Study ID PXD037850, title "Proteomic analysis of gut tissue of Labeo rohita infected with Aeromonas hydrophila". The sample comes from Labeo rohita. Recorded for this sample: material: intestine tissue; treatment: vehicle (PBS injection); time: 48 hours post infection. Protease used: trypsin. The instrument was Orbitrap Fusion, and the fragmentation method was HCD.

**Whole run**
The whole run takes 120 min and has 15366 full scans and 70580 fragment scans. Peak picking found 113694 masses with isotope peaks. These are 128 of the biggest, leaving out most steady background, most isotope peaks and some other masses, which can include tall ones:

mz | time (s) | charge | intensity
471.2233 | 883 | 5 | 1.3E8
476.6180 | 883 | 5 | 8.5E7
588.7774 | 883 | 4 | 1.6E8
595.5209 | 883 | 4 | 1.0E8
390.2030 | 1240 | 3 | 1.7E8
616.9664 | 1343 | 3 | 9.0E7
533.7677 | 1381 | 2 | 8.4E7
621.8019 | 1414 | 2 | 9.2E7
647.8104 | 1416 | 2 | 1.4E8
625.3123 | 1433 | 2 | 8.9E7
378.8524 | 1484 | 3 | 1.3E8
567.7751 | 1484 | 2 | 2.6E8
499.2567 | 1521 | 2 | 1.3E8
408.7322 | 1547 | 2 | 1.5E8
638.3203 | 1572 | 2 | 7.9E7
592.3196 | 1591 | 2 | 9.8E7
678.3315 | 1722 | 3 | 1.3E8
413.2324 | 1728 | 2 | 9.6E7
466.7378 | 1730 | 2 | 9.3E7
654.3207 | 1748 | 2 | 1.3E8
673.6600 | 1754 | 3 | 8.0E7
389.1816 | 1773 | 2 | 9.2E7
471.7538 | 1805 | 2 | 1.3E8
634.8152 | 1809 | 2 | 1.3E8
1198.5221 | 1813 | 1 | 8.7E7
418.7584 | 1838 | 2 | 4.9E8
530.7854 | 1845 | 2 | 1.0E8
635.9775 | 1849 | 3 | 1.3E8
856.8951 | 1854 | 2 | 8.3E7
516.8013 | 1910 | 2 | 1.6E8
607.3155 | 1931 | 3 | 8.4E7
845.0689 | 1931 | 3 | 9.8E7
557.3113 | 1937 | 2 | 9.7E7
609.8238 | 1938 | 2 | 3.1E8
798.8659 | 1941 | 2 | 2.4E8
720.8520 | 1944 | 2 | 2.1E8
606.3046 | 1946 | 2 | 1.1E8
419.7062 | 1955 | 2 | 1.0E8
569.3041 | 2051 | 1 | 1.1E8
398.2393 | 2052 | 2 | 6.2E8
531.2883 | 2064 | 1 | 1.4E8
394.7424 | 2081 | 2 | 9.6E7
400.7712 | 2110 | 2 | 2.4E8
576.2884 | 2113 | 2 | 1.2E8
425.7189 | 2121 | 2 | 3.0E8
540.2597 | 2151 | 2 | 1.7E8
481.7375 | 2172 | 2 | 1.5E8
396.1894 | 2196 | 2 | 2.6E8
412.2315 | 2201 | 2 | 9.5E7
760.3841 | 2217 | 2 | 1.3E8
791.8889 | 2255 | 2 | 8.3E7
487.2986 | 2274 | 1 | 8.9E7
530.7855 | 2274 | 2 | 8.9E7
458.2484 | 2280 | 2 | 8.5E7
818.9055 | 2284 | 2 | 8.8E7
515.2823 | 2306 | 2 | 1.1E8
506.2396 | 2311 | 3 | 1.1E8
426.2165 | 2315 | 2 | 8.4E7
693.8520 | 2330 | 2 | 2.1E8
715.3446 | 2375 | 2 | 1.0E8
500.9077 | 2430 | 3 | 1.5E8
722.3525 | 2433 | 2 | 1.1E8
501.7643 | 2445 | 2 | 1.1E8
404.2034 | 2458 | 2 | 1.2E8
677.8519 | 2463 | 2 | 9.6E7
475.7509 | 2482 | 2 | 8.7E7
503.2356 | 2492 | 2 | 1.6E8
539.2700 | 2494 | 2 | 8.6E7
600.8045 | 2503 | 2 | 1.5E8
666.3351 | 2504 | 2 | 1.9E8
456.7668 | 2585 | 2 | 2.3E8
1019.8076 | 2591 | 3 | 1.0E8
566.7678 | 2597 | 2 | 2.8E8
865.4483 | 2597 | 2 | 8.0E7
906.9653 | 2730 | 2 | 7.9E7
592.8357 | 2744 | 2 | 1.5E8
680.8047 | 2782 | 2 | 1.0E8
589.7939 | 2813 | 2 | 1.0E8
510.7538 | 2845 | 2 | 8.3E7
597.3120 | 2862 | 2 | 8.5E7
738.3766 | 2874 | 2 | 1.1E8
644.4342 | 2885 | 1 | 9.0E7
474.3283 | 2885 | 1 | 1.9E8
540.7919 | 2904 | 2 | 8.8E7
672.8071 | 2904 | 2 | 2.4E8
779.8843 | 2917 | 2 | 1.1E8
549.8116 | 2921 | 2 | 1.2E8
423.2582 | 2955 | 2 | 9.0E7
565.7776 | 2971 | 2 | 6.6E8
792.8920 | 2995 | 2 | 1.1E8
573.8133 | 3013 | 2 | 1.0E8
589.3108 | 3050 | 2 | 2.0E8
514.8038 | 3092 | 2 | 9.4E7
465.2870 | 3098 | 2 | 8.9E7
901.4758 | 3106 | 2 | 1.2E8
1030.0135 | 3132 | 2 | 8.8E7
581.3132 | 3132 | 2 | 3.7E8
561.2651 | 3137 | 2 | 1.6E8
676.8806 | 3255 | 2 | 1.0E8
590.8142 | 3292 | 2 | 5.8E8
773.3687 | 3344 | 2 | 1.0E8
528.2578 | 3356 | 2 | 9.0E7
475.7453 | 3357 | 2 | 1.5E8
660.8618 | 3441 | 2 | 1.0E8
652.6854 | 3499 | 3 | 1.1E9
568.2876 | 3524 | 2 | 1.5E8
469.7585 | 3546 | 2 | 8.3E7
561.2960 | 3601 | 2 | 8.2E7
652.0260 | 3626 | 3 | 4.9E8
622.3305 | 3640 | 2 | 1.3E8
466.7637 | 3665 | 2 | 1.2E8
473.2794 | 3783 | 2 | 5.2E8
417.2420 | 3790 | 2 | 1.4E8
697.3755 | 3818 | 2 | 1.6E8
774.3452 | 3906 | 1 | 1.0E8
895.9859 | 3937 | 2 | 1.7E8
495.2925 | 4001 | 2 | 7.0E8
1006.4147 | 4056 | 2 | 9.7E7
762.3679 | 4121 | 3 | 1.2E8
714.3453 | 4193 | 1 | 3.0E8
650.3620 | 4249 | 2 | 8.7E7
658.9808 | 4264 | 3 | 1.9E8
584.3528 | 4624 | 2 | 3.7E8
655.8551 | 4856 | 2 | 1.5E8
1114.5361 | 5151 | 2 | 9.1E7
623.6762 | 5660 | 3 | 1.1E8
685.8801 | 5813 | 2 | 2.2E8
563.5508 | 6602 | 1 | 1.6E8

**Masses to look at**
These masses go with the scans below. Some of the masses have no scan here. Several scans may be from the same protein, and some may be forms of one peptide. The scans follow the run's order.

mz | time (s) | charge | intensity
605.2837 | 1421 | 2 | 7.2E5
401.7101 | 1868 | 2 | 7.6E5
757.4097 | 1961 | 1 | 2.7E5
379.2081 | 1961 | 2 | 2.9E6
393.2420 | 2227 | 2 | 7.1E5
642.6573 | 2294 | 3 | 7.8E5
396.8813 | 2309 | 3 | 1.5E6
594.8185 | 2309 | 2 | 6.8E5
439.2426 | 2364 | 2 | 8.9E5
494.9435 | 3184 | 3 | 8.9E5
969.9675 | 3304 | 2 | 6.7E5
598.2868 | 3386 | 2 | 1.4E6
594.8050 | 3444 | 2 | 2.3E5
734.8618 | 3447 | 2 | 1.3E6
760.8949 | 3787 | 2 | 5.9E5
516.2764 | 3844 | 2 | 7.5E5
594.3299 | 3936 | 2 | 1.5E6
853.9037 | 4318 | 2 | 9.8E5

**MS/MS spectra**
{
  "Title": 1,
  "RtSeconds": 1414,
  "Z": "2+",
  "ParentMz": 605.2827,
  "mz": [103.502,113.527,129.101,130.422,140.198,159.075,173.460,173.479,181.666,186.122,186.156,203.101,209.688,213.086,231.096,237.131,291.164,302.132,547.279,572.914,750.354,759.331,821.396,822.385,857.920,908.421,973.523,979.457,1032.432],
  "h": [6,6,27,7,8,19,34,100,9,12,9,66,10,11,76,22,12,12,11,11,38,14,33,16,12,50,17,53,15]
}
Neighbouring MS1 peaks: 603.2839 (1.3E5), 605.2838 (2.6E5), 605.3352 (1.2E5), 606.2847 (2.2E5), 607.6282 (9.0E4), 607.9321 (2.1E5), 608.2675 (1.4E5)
Candidates, best first:
1) TEASAGSSDLSGK (confidence 90%)
Source protein: Neuroblast differentiation-associated AHNAK isoform X1 (ROHU_014471, A0A498NSX2)
Ions assigned: 129.101: y1-H2O; 159.075: internal-AS; 186.122: y2-H2O; 203.101: a2; 213.086: b2-H2O; 231.096: b2; 291.164: y3; 302.132: b3; 750.354: y8; 821.396: y9; 908.421: y10; 979.457: y11

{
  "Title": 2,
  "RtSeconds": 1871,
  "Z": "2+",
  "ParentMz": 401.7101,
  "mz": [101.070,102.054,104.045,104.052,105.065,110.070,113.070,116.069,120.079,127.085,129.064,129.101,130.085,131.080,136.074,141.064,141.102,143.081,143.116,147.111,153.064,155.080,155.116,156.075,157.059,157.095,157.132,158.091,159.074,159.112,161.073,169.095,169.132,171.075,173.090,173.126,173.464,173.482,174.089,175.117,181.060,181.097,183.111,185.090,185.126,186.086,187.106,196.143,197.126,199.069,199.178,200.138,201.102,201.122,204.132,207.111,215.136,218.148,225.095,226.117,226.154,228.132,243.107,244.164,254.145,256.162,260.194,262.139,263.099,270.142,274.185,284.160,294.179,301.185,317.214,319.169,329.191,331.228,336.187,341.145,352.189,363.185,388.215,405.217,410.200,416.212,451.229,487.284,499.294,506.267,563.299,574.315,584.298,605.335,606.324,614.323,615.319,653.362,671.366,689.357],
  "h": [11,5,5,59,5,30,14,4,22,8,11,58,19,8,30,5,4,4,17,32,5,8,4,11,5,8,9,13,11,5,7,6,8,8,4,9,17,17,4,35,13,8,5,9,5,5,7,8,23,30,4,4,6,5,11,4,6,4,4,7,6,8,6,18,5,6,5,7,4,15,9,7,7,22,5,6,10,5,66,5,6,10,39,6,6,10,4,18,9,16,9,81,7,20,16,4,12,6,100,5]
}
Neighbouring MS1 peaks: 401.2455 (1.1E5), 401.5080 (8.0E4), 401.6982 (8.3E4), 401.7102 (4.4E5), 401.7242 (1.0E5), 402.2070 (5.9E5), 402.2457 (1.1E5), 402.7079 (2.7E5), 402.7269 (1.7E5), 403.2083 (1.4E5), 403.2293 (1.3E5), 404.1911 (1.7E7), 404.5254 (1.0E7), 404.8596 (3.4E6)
Candidates, best first:
1) MPSVSGPK (confidence 99%)
Source protein: Neuroblast differentiation-associated AHNAK isoform X1 (ROHU_014471, A0A498NSX2)
Ions assigned: 104.052: imm M; 129.101: y1-H2O; 130.085: y1-NH3; 147.111: y1; 201.102: a2; 226.154: y2-H2O; 244.164: y2; 284.160: y3-NH3; 301.185: y3; 336.187: y7++; 388.215: y4; 487.284: y5; 574.315: y6; 653.362: y7-H2O; 671.366: y7

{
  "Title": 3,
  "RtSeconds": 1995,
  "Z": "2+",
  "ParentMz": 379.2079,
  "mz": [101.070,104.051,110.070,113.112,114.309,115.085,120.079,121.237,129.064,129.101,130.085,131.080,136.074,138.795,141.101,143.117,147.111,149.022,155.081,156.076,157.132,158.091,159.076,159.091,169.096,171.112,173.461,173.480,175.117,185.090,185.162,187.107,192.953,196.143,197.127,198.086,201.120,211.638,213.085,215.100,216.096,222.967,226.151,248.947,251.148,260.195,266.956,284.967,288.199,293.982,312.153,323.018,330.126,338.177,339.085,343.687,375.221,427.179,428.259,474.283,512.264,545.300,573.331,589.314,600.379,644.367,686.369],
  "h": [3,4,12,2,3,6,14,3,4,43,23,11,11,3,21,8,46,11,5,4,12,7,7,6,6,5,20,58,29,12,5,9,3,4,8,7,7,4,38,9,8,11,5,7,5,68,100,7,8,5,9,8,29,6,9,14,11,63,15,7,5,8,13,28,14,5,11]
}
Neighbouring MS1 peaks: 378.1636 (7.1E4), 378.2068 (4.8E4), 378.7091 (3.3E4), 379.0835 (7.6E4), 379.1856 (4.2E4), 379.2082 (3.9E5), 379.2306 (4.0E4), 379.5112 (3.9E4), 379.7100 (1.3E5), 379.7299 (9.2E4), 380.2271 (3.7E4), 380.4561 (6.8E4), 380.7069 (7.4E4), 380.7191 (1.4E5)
Candidates, best first:
1) APDVDIK (confidence 99%)
Source protein: Neuroblast differentiation-associated AHNAK isoform X1 (ROHU_014471, A0A498NSX2)
Ions assigned: 129.101: y1-H2O; 130.085: y1-NH3; 141.101: a2; 147.111: y1; 169.096: b2; 260.195: y2; 312.153: internal-PDV; 330.126: internal-DVD; 343.687: y6++; 375.221: y3; 427.179: internal-PDVD; 589.314: y5; 686.369: y6

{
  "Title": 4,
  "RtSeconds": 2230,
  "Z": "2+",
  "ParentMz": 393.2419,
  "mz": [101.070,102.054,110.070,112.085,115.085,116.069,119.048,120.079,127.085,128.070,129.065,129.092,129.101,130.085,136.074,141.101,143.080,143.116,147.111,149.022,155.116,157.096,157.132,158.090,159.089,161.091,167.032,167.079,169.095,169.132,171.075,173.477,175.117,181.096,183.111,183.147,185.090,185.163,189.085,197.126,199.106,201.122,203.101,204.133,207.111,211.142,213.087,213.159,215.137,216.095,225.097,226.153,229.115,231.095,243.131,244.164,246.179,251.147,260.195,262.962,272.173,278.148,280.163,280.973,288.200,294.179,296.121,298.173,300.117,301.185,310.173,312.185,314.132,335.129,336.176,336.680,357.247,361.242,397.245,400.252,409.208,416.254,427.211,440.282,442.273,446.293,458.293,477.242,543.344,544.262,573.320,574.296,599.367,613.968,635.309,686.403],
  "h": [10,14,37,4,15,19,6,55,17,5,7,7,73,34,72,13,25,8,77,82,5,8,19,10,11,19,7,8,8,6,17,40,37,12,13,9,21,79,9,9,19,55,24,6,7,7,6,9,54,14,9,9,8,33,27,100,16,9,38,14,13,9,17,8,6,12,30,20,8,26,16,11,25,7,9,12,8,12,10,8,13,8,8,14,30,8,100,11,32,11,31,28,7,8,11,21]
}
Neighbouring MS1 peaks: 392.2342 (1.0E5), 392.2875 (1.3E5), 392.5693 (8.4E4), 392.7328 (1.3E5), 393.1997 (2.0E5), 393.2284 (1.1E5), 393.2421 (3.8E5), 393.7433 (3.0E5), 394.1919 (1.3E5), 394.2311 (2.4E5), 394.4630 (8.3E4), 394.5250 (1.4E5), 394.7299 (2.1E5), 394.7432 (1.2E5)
Candidates, best first:
1) VIDPTIK (confidence 95%)
Source protein: Neuroblast differentiation-associated AHNAK isoform X1 (ROHU_014471, A0A498NSX2)
Ions assigned: 129.101: y1-H2O; 130.085: y1-NH3; 147.111: y1; 185.163: a2; 213.159: b2; 260.195: y2; 296.121: internal-DPT-H2O; 310.173: b3-H2O; 314.132: internal-DPT; 361.242: y3; 440.282: y4-H2O; 458.293: y4; 573.320: y5; 686.403: y6

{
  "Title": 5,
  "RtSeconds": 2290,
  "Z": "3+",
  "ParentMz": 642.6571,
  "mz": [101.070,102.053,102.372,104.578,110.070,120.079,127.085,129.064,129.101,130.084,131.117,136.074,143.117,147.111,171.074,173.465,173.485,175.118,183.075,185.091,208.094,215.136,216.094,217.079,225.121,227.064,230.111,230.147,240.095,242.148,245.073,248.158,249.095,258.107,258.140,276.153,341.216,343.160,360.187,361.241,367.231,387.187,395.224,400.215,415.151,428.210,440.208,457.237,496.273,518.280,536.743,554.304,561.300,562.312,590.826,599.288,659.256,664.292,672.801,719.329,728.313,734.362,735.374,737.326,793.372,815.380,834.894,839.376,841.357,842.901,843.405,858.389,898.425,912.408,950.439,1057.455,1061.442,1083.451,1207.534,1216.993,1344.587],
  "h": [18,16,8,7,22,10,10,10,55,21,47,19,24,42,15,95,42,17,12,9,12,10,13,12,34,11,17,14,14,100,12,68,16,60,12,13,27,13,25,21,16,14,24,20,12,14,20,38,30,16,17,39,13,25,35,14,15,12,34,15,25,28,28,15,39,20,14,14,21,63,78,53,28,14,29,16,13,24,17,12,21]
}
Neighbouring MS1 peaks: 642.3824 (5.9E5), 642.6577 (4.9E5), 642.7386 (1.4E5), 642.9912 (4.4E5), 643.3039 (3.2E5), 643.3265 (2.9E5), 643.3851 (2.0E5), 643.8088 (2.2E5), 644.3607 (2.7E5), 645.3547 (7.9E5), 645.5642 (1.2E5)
Candidates, best first:
1) IQVLQHEQSEGDSSQIK (confidence 99%)
Source protein: Neuroblast differentiation-associated AHNAK isoform X1 (ROHU_014471, A0A498NSX2)
Ions assigned: 101.070: imm Q; 102.053: imm E; 110.070: imm H; 129.101: y1-H2O; 130.084: y1-NH3; 147.111: y1; 225.121: b2-NH3; 242.148: b2; 341.216: b3; 562.312: y5; 664.292: y12-NH3++; 672.801: y12++; 728.313: y13-NH3++; 734.362: y7; 793.372: y14++; 842.901: y15++; 843.405: y15++ 13C; 898.425: y16-NH3++; 950.439: y9; 1207.534: y11; 1344.587: y12

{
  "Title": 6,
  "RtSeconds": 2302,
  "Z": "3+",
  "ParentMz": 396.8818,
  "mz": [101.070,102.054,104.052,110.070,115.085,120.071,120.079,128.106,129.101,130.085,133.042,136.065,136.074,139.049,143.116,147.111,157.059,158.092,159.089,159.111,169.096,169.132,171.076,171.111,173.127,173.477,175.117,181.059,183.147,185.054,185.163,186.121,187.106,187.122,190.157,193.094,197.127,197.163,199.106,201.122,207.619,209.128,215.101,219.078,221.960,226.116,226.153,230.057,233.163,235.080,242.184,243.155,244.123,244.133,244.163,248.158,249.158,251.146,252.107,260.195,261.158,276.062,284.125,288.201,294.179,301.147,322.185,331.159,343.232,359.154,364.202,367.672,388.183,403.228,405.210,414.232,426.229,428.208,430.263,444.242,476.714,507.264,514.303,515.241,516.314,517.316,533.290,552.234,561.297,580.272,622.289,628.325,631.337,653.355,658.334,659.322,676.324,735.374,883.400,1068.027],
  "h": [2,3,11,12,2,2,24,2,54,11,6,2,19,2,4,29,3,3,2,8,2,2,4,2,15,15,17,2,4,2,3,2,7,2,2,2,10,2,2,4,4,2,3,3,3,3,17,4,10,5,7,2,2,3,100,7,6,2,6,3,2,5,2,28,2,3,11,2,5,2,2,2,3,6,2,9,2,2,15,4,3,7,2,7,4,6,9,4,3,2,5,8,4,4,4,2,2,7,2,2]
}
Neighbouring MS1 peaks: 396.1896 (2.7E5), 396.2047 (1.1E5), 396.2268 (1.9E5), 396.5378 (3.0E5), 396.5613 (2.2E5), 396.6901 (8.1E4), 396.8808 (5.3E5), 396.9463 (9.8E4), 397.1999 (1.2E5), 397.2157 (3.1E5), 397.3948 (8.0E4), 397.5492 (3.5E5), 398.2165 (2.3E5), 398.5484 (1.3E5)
Candidates, best first:
1) LKGDVDMSVPK (confidence 99%)
Source protein: a variant or close relative of Neuroblast differentiation-associated AHNAK isoform X1 (ROHU_014471, A0A498NSX2)
Ions assigned: 104.052: imm M; 129.101: y1-H2O; 130.085: y1-NH3; 147.111: y1; 199.106: b4-NH3++; 207.619: b4++; 226.153: y2-H2O; 242.184: b2; 244.163: y2; 301.147: internal-KGD; 343.232: y3; 414.232: b4; 430.263: y4; 561.297: y5; 628.325: b6; 676.324: y6

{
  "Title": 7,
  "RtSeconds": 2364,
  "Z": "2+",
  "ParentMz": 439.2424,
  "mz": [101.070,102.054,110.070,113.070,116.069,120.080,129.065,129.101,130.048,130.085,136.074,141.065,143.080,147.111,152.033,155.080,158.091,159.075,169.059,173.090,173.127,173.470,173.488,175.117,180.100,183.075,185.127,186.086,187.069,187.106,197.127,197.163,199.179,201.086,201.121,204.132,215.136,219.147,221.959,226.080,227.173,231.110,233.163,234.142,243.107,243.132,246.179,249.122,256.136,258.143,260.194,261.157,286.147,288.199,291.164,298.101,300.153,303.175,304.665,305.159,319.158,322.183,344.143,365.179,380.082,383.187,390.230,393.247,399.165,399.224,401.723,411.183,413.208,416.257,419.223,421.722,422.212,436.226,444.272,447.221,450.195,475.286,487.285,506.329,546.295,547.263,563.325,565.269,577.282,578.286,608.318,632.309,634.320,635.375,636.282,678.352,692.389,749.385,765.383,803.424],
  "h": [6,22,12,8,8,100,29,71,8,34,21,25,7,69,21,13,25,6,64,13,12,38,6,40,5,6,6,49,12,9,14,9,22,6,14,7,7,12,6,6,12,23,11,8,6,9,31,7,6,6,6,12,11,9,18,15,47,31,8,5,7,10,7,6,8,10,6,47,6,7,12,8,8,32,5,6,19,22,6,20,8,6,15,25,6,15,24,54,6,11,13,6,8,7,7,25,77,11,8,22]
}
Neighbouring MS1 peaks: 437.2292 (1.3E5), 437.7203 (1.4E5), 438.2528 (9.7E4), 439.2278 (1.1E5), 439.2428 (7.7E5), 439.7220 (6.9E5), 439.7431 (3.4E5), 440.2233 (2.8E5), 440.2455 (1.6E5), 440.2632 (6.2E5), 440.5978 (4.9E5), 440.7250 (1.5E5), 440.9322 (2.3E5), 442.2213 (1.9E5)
Candidates, best first:
1) GQGEIFVK (confidence 99%)
Source protein: Neuroblast differentiation-associated AHNAK isoform X1 (ROHU_014471, A0A498NSX2)
Ions assigned: 101.070: imm Q; 102.054: imm E; 120.080: imm F; 129.101: y1-H2O; 130.085: y1-NH3; 147.111: y1; 158.091: a2; 169.059: b2-NH3; 186.086: b2; 226.080: b3-NH3; 243.107: b3; 246.179: y2; 300.153: internal-GEI; 393.247: y3; 401.723: y7-H2O++; 447.221: internal-GEIF; 506.329: y4; 635.375: y5; 692.389: y6; 803.424: y7-NH3

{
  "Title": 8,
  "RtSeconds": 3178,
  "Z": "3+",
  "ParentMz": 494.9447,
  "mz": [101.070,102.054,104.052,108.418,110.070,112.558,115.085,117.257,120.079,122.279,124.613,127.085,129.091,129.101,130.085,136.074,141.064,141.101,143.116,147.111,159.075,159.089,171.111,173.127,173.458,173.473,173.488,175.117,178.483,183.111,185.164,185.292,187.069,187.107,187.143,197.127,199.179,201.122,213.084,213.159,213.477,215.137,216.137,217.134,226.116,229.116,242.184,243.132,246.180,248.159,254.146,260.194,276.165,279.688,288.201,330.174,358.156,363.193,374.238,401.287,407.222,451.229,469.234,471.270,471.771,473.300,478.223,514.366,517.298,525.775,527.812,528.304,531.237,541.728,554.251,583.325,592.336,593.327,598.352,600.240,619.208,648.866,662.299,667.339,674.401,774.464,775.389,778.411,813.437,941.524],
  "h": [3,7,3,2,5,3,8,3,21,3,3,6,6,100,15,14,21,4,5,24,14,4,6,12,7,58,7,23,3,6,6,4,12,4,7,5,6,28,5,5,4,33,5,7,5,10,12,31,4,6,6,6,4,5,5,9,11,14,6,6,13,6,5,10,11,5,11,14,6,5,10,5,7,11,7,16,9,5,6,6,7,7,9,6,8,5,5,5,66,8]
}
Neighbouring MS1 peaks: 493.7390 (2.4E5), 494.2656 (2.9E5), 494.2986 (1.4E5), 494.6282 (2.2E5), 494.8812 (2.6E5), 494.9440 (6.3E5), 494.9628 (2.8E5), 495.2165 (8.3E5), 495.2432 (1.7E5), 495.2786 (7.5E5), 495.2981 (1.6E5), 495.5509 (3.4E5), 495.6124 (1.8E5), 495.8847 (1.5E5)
Candidates, best first:
1) ADIEIKPQDVNIK (confidence 99%)
Source protein: Neuroblast differentiation-associated AHNAK isoform X1 (ROHU_014471, A0A498NSX2)
Ions assigned: 101.070: imm Q; 102.054: imm E; 129.101: y1-H2O; 130.085: y1-NH3; 147.111: y1; 159.075: a2; 187.069: b2; 242.184: y2-H2O; 260.194: y2; 358.156: internal-DIE; 374.238: y3; 407.222: y7++; 469.234: internal-KPQD; 471.270: y8++; 471.771: y8++ 13C; 473.300: y4; 527.812: y9++; 554.251: internal-PQDVN; 583.325: y10-H2O++; 592.336: y10++; 648.866: y11++; 813.437: y7; 941.524: y8

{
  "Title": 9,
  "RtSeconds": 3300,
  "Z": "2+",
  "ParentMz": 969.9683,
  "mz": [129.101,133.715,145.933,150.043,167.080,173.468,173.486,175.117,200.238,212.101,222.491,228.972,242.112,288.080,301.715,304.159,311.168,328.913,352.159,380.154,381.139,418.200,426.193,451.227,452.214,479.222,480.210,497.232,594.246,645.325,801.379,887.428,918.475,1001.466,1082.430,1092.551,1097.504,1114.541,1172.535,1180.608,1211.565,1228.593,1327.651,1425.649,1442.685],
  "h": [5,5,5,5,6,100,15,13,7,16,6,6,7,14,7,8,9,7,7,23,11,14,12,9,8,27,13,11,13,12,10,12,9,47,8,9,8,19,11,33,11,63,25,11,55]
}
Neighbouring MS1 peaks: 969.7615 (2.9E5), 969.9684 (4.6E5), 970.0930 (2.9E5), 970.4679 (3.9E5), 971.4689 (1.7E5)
Candidates, best first:
1) EGPNVDVNINNQNLNER (confidence 99%)
Source protein: Neuroblast differentiation-associated AHNAK isoform X1 (ROHU_014471, A0A498NSX2)
Ions assigned: 175.117: y1; 212.101: internal-PN; 304.159: y2; 311.168: internal-PNV; 380.154: b4-H2O; 381.139: b4-NH3; 418.200: y3; 426.193: internal-PNVD; 479.222: b5-H2O; 497.232: b5; 594.246: b6-H2O; 645.325: y5; 887.428: y7; 1001.466: y8; 1114.541: y9; 1211.565: y10-NH3; 1228.593: y10; 1327.651: y11; 1425.649: y12-NH3; 1442.685: y12

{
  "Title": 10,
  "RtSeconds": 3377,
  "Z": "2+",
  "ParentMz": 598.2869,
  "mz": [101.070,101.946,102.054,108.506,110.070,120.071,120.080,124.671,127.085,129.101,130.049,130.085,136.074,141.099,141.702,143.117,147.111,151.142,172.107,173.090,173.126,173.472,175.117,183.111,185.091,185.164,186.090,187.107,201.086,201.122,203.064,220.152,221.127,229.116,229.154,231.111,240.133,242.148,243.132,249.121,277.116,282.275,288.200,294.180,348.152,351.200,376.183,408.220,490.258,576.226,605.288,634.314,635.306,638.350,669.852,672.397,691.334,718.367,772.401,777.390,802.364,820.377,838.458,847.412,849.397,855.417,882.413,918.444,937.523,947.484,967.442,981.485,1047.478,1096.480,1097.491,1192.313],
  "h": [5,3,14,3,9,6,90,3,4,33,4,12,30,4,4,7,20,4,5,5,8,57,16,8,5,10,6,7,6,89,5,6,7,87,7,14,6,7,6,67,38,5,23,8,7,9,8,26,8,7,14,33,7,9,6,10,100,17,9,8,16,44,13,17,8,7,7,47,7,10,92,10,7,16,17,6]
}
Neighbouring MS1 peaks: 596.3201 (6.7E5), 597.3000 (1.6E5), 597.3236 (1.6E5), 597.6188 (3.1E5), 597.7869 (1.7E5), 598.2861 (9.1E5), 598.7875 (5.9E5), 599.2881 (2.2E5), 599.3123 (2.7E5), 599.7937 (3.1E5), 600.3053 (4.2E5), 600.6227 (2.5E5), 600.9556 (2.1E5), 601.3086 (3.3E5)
Candidates, best first:
1) VEFEGPEGGFK (confidence 99%)
Source protein: Neuroblast differentiation-associated AHNAK isoform X1 (ROHU_014471, A0A498NSX2)
Ions assigned: 102.054: imm E; 120.080: imm F; 129.101: y1-H2O; 130.085: y1-NH3; 147.111: y1; 201.122: a2; 229.116: b2; 249.121: internal-EF-CO; 277.116: internal-EF; 294.180: y2; 351.200: y3; 376.183: b3; 408.220: y4; 634.314: y6; 691.334: y7; 802.364: y8-H2O; 820.377: y8; 967.442: y9; 1096.480: y10; 1097.491: y10 13C

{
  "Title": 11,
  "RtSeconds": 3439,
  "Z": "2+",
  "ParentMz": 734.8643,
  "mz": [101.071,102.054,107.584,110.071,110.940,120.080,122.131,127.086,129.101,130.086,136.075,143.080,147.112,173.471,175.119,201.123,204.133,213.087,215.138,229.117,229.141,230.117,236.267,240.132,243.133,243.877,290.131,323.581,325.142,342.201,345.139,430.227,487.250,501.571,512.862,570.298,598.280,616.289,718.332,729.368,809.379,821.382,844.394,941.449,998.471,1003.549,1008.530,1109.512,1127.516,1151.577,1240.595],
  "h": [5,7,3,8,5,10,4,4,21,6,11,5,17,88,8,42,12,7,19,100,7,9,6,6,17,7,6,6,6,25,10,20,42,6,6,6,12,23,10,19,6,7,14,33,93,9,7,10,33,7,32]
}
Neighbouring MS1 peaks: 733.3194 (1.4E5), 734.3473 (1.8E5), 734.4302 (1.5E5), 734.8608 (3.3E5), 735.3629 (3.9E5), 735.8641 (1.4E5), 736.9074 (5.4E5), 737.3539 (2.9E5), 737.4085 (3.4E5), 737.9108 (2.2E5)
Candidates, best first:
1) VELEGPDIEGPEGK (confidence 99%)
Source protein: a variant or close relative of Neuroblast differentiation-associated AHNAK isoform X1 (ROHU_014471, A0A498NSX2)
Ions assigned: 102.054: imm E; 129.101: y1-H2O; 130.086: y1-NH3; 147.112: y1; 201.123: a2; 204.133: y2; 213.087: internal-PD; 215.138: internal-EL-CO; 229.117: b2; 243.133: internal-EL; 342.201: b3; 430.227: y4; 487.250: y5; 598.280: y6-H2O; 616.289: y6; 729.368: y7; 844.394: y8; 941.449: y9; 998.471: y10; 1109.512: y11-H2O; 1127.516: y11; 1240.595: y12

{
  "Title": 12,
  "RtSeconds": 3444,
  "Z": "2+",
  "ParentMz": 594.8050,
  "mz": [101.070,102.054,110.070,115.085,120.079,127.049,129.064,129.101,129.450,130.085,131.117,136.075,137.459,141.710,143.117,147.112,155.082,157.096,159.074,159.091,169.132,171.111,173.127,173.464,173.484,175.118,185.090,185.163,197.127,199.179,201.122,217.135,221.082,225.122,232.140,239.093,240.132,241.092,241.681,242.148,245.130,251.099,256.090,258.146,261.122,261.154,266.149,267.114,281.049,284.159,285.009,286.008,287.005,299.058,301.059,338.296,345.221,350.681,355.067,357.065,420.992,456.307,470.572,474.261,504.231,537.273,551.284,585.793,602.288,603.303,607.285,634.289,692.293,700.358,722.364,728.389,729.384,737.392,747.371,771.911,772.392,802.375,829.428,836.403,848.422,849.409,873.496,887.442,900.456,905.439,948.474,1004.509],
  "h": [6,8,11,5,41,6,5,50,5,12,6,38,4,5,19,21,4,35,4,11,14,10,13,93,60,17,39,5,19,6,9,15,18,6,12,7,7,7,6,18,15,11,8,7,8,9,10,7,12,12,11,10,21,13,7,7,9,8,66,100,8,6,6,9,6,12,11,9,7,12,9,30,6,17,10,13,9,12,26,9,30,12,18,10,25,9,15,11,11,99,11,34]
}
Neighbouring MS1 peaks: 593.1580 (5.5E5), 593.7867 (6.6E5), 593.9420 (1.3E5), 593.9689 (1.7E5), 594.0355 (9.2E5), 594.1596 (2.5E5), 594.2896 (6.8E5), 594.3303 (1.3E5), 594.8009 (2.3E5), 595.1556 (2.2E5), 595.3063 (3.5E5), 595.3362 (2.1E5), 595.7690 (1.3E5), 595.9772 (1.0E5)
Candidates, best first:
1) SPVGTLSWEGR (confidence 99%)
Source protein: Neuroblast differentiation-associated AHNAK isoform X1 (ROHU_014471, A0A498NSX2)
Ions assigned: 102.054: imm E; 157.096: a2; 159.091: imm W; 175.118: y1; 185.090: b2; 232.140: y2; 266.149: b3-H2O; 284.159: b3; 551.284: y10++; 585.793: parent-H2O++; 634.289: y5; 747.371: y6; 848.422: y7; 887.442: y8-H2O; 905.439: y8; 1004.509: y9
Likely also present: VADYIGSEHHEVSFTPEEGIR, 4+, precursor 593.79. Ions: 171.111: b2; 345.221: y3; 474.261: y4; 603.303: y5; 700.358: y6; 948.474: y8

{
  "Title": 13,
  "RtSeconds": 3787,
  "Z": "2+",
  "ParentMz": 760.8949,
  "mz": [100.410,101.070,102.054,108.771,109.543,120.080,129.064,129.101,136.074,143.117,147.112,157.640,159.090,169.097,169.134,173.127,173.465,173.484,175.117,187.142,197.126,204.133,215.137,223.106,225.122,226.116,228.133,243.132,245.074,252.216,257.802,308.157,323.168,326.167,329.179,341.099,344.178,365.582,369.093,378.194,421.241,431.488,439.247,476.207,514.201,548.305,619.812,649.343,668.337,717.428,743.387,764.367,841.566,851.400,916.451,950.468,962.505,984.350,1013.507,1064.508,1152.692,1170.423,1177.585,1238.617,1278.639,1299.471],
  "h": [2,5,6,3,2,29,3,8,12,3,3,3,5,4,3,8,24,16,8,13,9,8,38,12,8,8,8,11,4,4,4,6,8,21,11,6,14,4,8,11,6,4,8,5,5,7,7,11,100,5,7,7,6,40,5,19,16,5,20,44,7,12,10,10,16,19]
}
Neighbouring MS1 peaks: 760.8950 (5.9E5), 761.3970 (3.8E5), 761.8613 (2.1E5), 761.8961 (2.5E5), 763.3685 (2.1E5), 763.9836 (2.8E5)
Candidates, best first:
1) EITINVSDTGLSSGK (confidence 99%)
Source protein: Neuroblast differentiation-associated AHNAK isoform X1 (ROHU_014471, A0A498NSX2)
Ions assigned: 102.054: a1; 129.101: y1-H2O; 147.112: y1; 204.133: y2; 215.137: a2; 225.122: b2-H2O; 243.132: b2; 326.167: b3-H2O; 329.179: internal-TIN; 344.178: b3; 378.194: y4; 439.247: b4-H2O; 548.305: y6; 649.343: y7; 764.367: y8; 851.400: y9; 950.468: y10; 1064.508: y11; 1177.585: y12; 1278.639: y13

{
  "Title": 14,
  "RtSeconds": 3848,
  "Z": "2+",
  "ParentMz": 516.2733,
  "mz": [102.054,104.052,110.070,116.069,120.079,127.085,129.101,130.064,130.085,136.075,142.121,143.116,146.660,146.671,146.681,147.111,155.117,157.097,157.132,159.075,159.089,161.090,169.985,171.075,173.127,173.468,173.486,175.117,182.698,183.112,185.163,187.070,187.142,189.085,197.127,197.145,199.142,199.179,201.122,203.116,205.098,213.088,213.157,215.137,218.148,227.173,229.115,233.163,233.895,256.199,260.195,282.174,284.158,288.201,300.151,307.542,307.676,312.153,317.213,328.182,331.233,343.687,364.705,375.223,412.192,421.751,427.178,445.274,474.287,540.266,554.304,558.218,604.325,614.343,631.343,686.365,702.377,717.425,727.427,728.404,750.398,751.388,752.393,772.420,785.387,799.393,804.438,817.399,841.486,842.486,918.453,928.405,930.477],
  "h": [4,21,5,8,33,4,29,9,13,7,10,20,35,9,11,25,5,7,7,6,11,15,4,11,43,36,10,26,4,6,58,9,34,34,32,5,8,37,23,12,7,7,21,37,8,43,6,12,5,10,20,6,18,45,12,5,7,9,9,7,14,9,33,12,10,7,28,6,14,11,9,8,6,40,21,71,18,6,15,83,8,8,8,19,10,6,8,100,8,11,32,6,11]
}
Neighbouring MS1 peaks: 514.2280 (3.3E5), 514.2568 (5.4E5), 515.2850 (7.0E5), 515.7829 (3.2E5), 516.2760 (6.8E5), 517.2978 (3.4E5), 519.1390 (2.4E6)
Candidates, best first:
1) ITMPDVDLK (confidence 90%)
Source protein: Neuroblast differentiation-associated AHNAK isoform X1 (ROHU_014471, A0A498NSX2)
Ions assigned: 104.052: imm M; 129.101: y1-H2O; 130.085: y1-NH3; 147.111: y1; 187.142: a2; 197.127: b2-H2O; 215.137: b2; 260.195: y2; 312.153: internal-PDV; 328.182: internal-VDL; 343.687: y6++; 375.223: y3; 427.178: internal-PDVD; 474.287: y4; 540.266: internal-PDVDL; 686.365: y6; 799.393: y7-H2O; 817.399: y7; 918.453: y8

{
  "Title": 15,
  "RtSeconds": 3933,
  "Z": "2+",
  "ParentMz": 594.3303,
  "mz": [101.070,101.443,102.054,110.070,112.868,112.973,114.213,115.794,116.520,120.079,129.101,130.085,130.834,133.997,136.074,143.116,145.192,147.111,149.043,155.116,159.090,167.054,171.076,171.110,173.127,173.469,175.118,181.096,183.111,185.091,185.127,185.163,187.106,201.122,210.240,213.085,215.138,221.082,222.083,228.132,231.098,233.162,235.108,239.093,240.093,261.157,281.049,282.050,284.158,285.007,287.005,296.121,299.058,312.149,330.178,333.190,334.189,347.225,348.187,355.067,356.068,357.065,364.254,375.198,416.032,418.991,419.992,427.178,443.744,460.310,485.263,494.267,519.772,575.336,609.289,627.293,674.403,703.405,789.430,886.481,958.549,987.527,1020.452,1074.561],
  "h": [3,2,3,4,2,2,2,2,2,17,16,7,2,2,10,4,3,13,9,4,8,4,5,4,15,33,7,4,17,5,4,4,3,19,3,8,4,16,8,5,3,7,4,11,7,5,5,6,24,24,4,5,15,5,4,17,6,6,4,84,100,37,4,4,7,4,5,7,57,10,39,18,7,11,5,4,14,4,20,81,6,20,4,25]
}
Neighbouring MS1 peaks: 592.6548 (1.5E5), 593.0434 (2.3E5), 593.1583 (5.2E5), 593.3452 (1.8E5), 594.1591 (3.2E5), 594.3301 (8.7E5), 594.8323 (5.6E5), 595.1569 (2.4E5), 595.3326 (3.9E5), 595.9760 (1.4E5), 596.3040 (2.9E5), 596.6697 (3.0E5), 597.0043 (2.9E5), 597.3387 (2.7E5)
Candidates, best first:
1) ISTPDVDLSLK (confidence 99%)
Source protein: Neuroblast differentiation-associated AHNAK isoform X1 (ROHU_014471, A0A498NSX2)
Ions assigned: 129.101: y1-H2O; 130.085: y1-NH3; 147.111: y1; 173.127: a2; 183.111: b2-H2O; 201.122: b2; 284.158: b3-H2O; 347.225: y3; 427.178: internal-PDVD; 443.744: y8++; 460.310: y4; 485.263: y9-H2O++; 494.267: y9++; 575.336: y5; 627.293: internal-PDVDLS; 674.403: y6; 789.430: y7; 886.481: y8; 987.527: y9; 1074.561: y10

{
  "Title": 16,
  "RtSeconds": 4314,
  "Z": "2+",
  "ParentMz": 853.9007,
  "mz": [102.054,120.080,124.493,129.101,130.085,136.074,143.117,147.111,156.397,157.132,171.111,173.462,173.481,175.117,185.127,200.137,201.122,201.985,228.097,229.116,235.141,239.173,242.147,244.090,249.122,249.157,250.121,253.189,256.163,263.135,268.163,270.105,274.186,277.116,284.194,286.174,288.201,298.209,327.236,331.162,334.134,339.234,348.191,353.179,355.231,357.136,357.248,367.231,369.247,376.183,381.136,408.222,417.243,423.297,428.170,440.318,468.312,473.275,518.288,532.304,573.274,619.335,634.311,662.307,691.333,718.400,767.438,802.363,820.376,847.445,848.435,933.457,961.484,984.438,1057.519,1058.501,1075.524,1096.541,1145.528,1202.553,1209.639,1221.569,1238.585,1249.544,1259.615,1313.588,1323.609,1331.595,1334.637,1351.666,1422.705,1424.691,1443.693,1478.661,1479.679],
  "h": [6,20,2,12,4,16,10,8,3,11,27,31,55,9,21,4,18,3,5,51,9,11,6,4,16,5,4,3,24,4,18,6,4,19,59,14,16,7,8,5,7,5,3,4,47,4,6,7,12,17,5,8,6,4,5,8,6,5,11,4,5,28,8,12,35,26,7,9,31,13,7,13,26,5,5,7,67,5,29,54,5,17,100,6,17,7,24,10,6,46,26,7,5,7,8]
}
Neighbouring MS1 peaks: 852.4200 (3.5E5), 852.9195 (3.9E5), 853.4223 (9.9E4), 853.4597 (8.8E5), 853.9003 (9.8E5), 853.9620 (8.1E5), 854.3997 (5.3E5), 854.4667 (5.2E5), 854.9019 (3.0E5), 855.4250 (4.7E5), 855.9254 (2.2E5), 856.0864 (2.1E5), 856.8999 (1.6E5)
Candidates, best first:
1) MELEGPDIEGPEGGFK as its M+2 isotope (confidence 99%)
Source protein: Neuroblast differentiation-associated AHNAK isoform X1 (ROHU_014471, A0A498NSX2)
Ions assigned: 102.054: imm E; 120.080: imm F; 129.101: y1-H2O; 130.085: y1-NH3; 147.111: y1; 408.222: y4; 573.274: y11++; 634.311: y6; 691.333: y7; 802.363: y8-H2O; 820.376: y8; 933.457: y9; 1145.528: y11; 1202.553: y12; 1313.588: y13-H2O; 1331.595: y13

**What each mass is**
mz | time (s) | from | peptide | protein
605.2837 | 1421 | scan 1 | TEASAGSSDLSGK | Neuroblast differentiation-associated AHNAK isoform X1 (A0A498NSX2)
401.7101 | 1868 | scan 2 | MPSVSGPK | Neuroblast differentiation-associated AHNAK isoform X1 (A0A498NSX2)
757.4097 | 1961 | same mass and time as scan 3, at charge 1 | APDVDIK | Neuroblast differentiation-associated AHNAK isoform X1 (A0A498NSX2)
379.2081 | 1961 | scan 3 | APDVDIK | Neuroblast differentiation-associated AHNAK isoform X1 (A0A498NSX2)
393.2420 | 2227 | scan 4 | VIDPTIK | Neuroblast differentiation-associated AHNAK isoform X1 (A0A498NSX2)
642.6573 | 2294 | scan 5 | IQVLQHEQSEGDSSQIK | Neuroblast differentiation-associated AHNAK isoform X1 (A0A498NSX2)
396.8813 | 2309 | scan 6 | LKGDVDMSVPK | a variant or close relative of Neuroblast differentiation-associated AHNAK isoform X1 (A0A498NSX2)
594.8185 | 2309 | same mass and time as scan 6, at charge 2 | LKGDVDMSVPK | a variant or close relative of Neuroblast differentiation-associated AHNAK isoform X1 (A0A498NSX2)
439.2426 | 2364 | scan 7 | GQGEIFVK | Neuroblast differentiation-associated AHNAK isoform X1 (A0A498NSX2)
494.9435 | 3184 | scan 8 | ADIEIKPQDVNIK | Neuroblast differentiation-associated AHNAK isoform X1 (A0A498NSX2)
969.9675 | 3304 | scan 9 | EGPNVDVNINNQNLNER | Neuroblast differentiation-associated AHNAK isoform X1 (A0A498NSX2)
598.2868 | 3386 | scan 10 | VEFEGPEGGFK | Neuroblast differentiation-associated AHNAK isoform X1 (A0A498NSX2)
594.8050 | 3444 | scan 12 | SPVGTLSWEGR | Neuroblast differentiation-associated AHNAK isoform X1 (A0A498NSX2)
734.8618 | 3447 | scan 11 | VELEGPDIEGPEGK | a variant or close relative of Neuroblast differentiation-associated AHNAK isoform X1 (A0A498NSX2)
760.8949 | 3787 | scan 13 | EITINVSDTGLSSGK | Neuroblast differentiation-associated AHNAK isoform X1 (A0A498NSX2)
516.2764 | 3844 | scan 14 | ITMPDVDLK | Neuroblast differentiation-associated AHNAK isoform X1 (A0A498NSX2)
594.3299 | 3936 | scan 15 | ISTPDVDLSLK | Neuroblast differentiation-associated AHNAK isoform X1 (A0A498NSX2)
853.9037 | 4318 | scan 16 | MELEGPDIEGPEGGFK as its M+2 isotope | Neuroblast differentiation-associated AHNAK isoform X1 (A0A498NSX2)

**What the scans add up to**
- Scans 1, 2, 3, 4, 5, 6, 7, 8, 9, 10, 11, 12, 13, 14, 15 and 16: 16 peptides of Neuroblast differentiation-associated AHNAK isoform X1 (ROHU_014471, A0A498NSX2) or of its close relatives.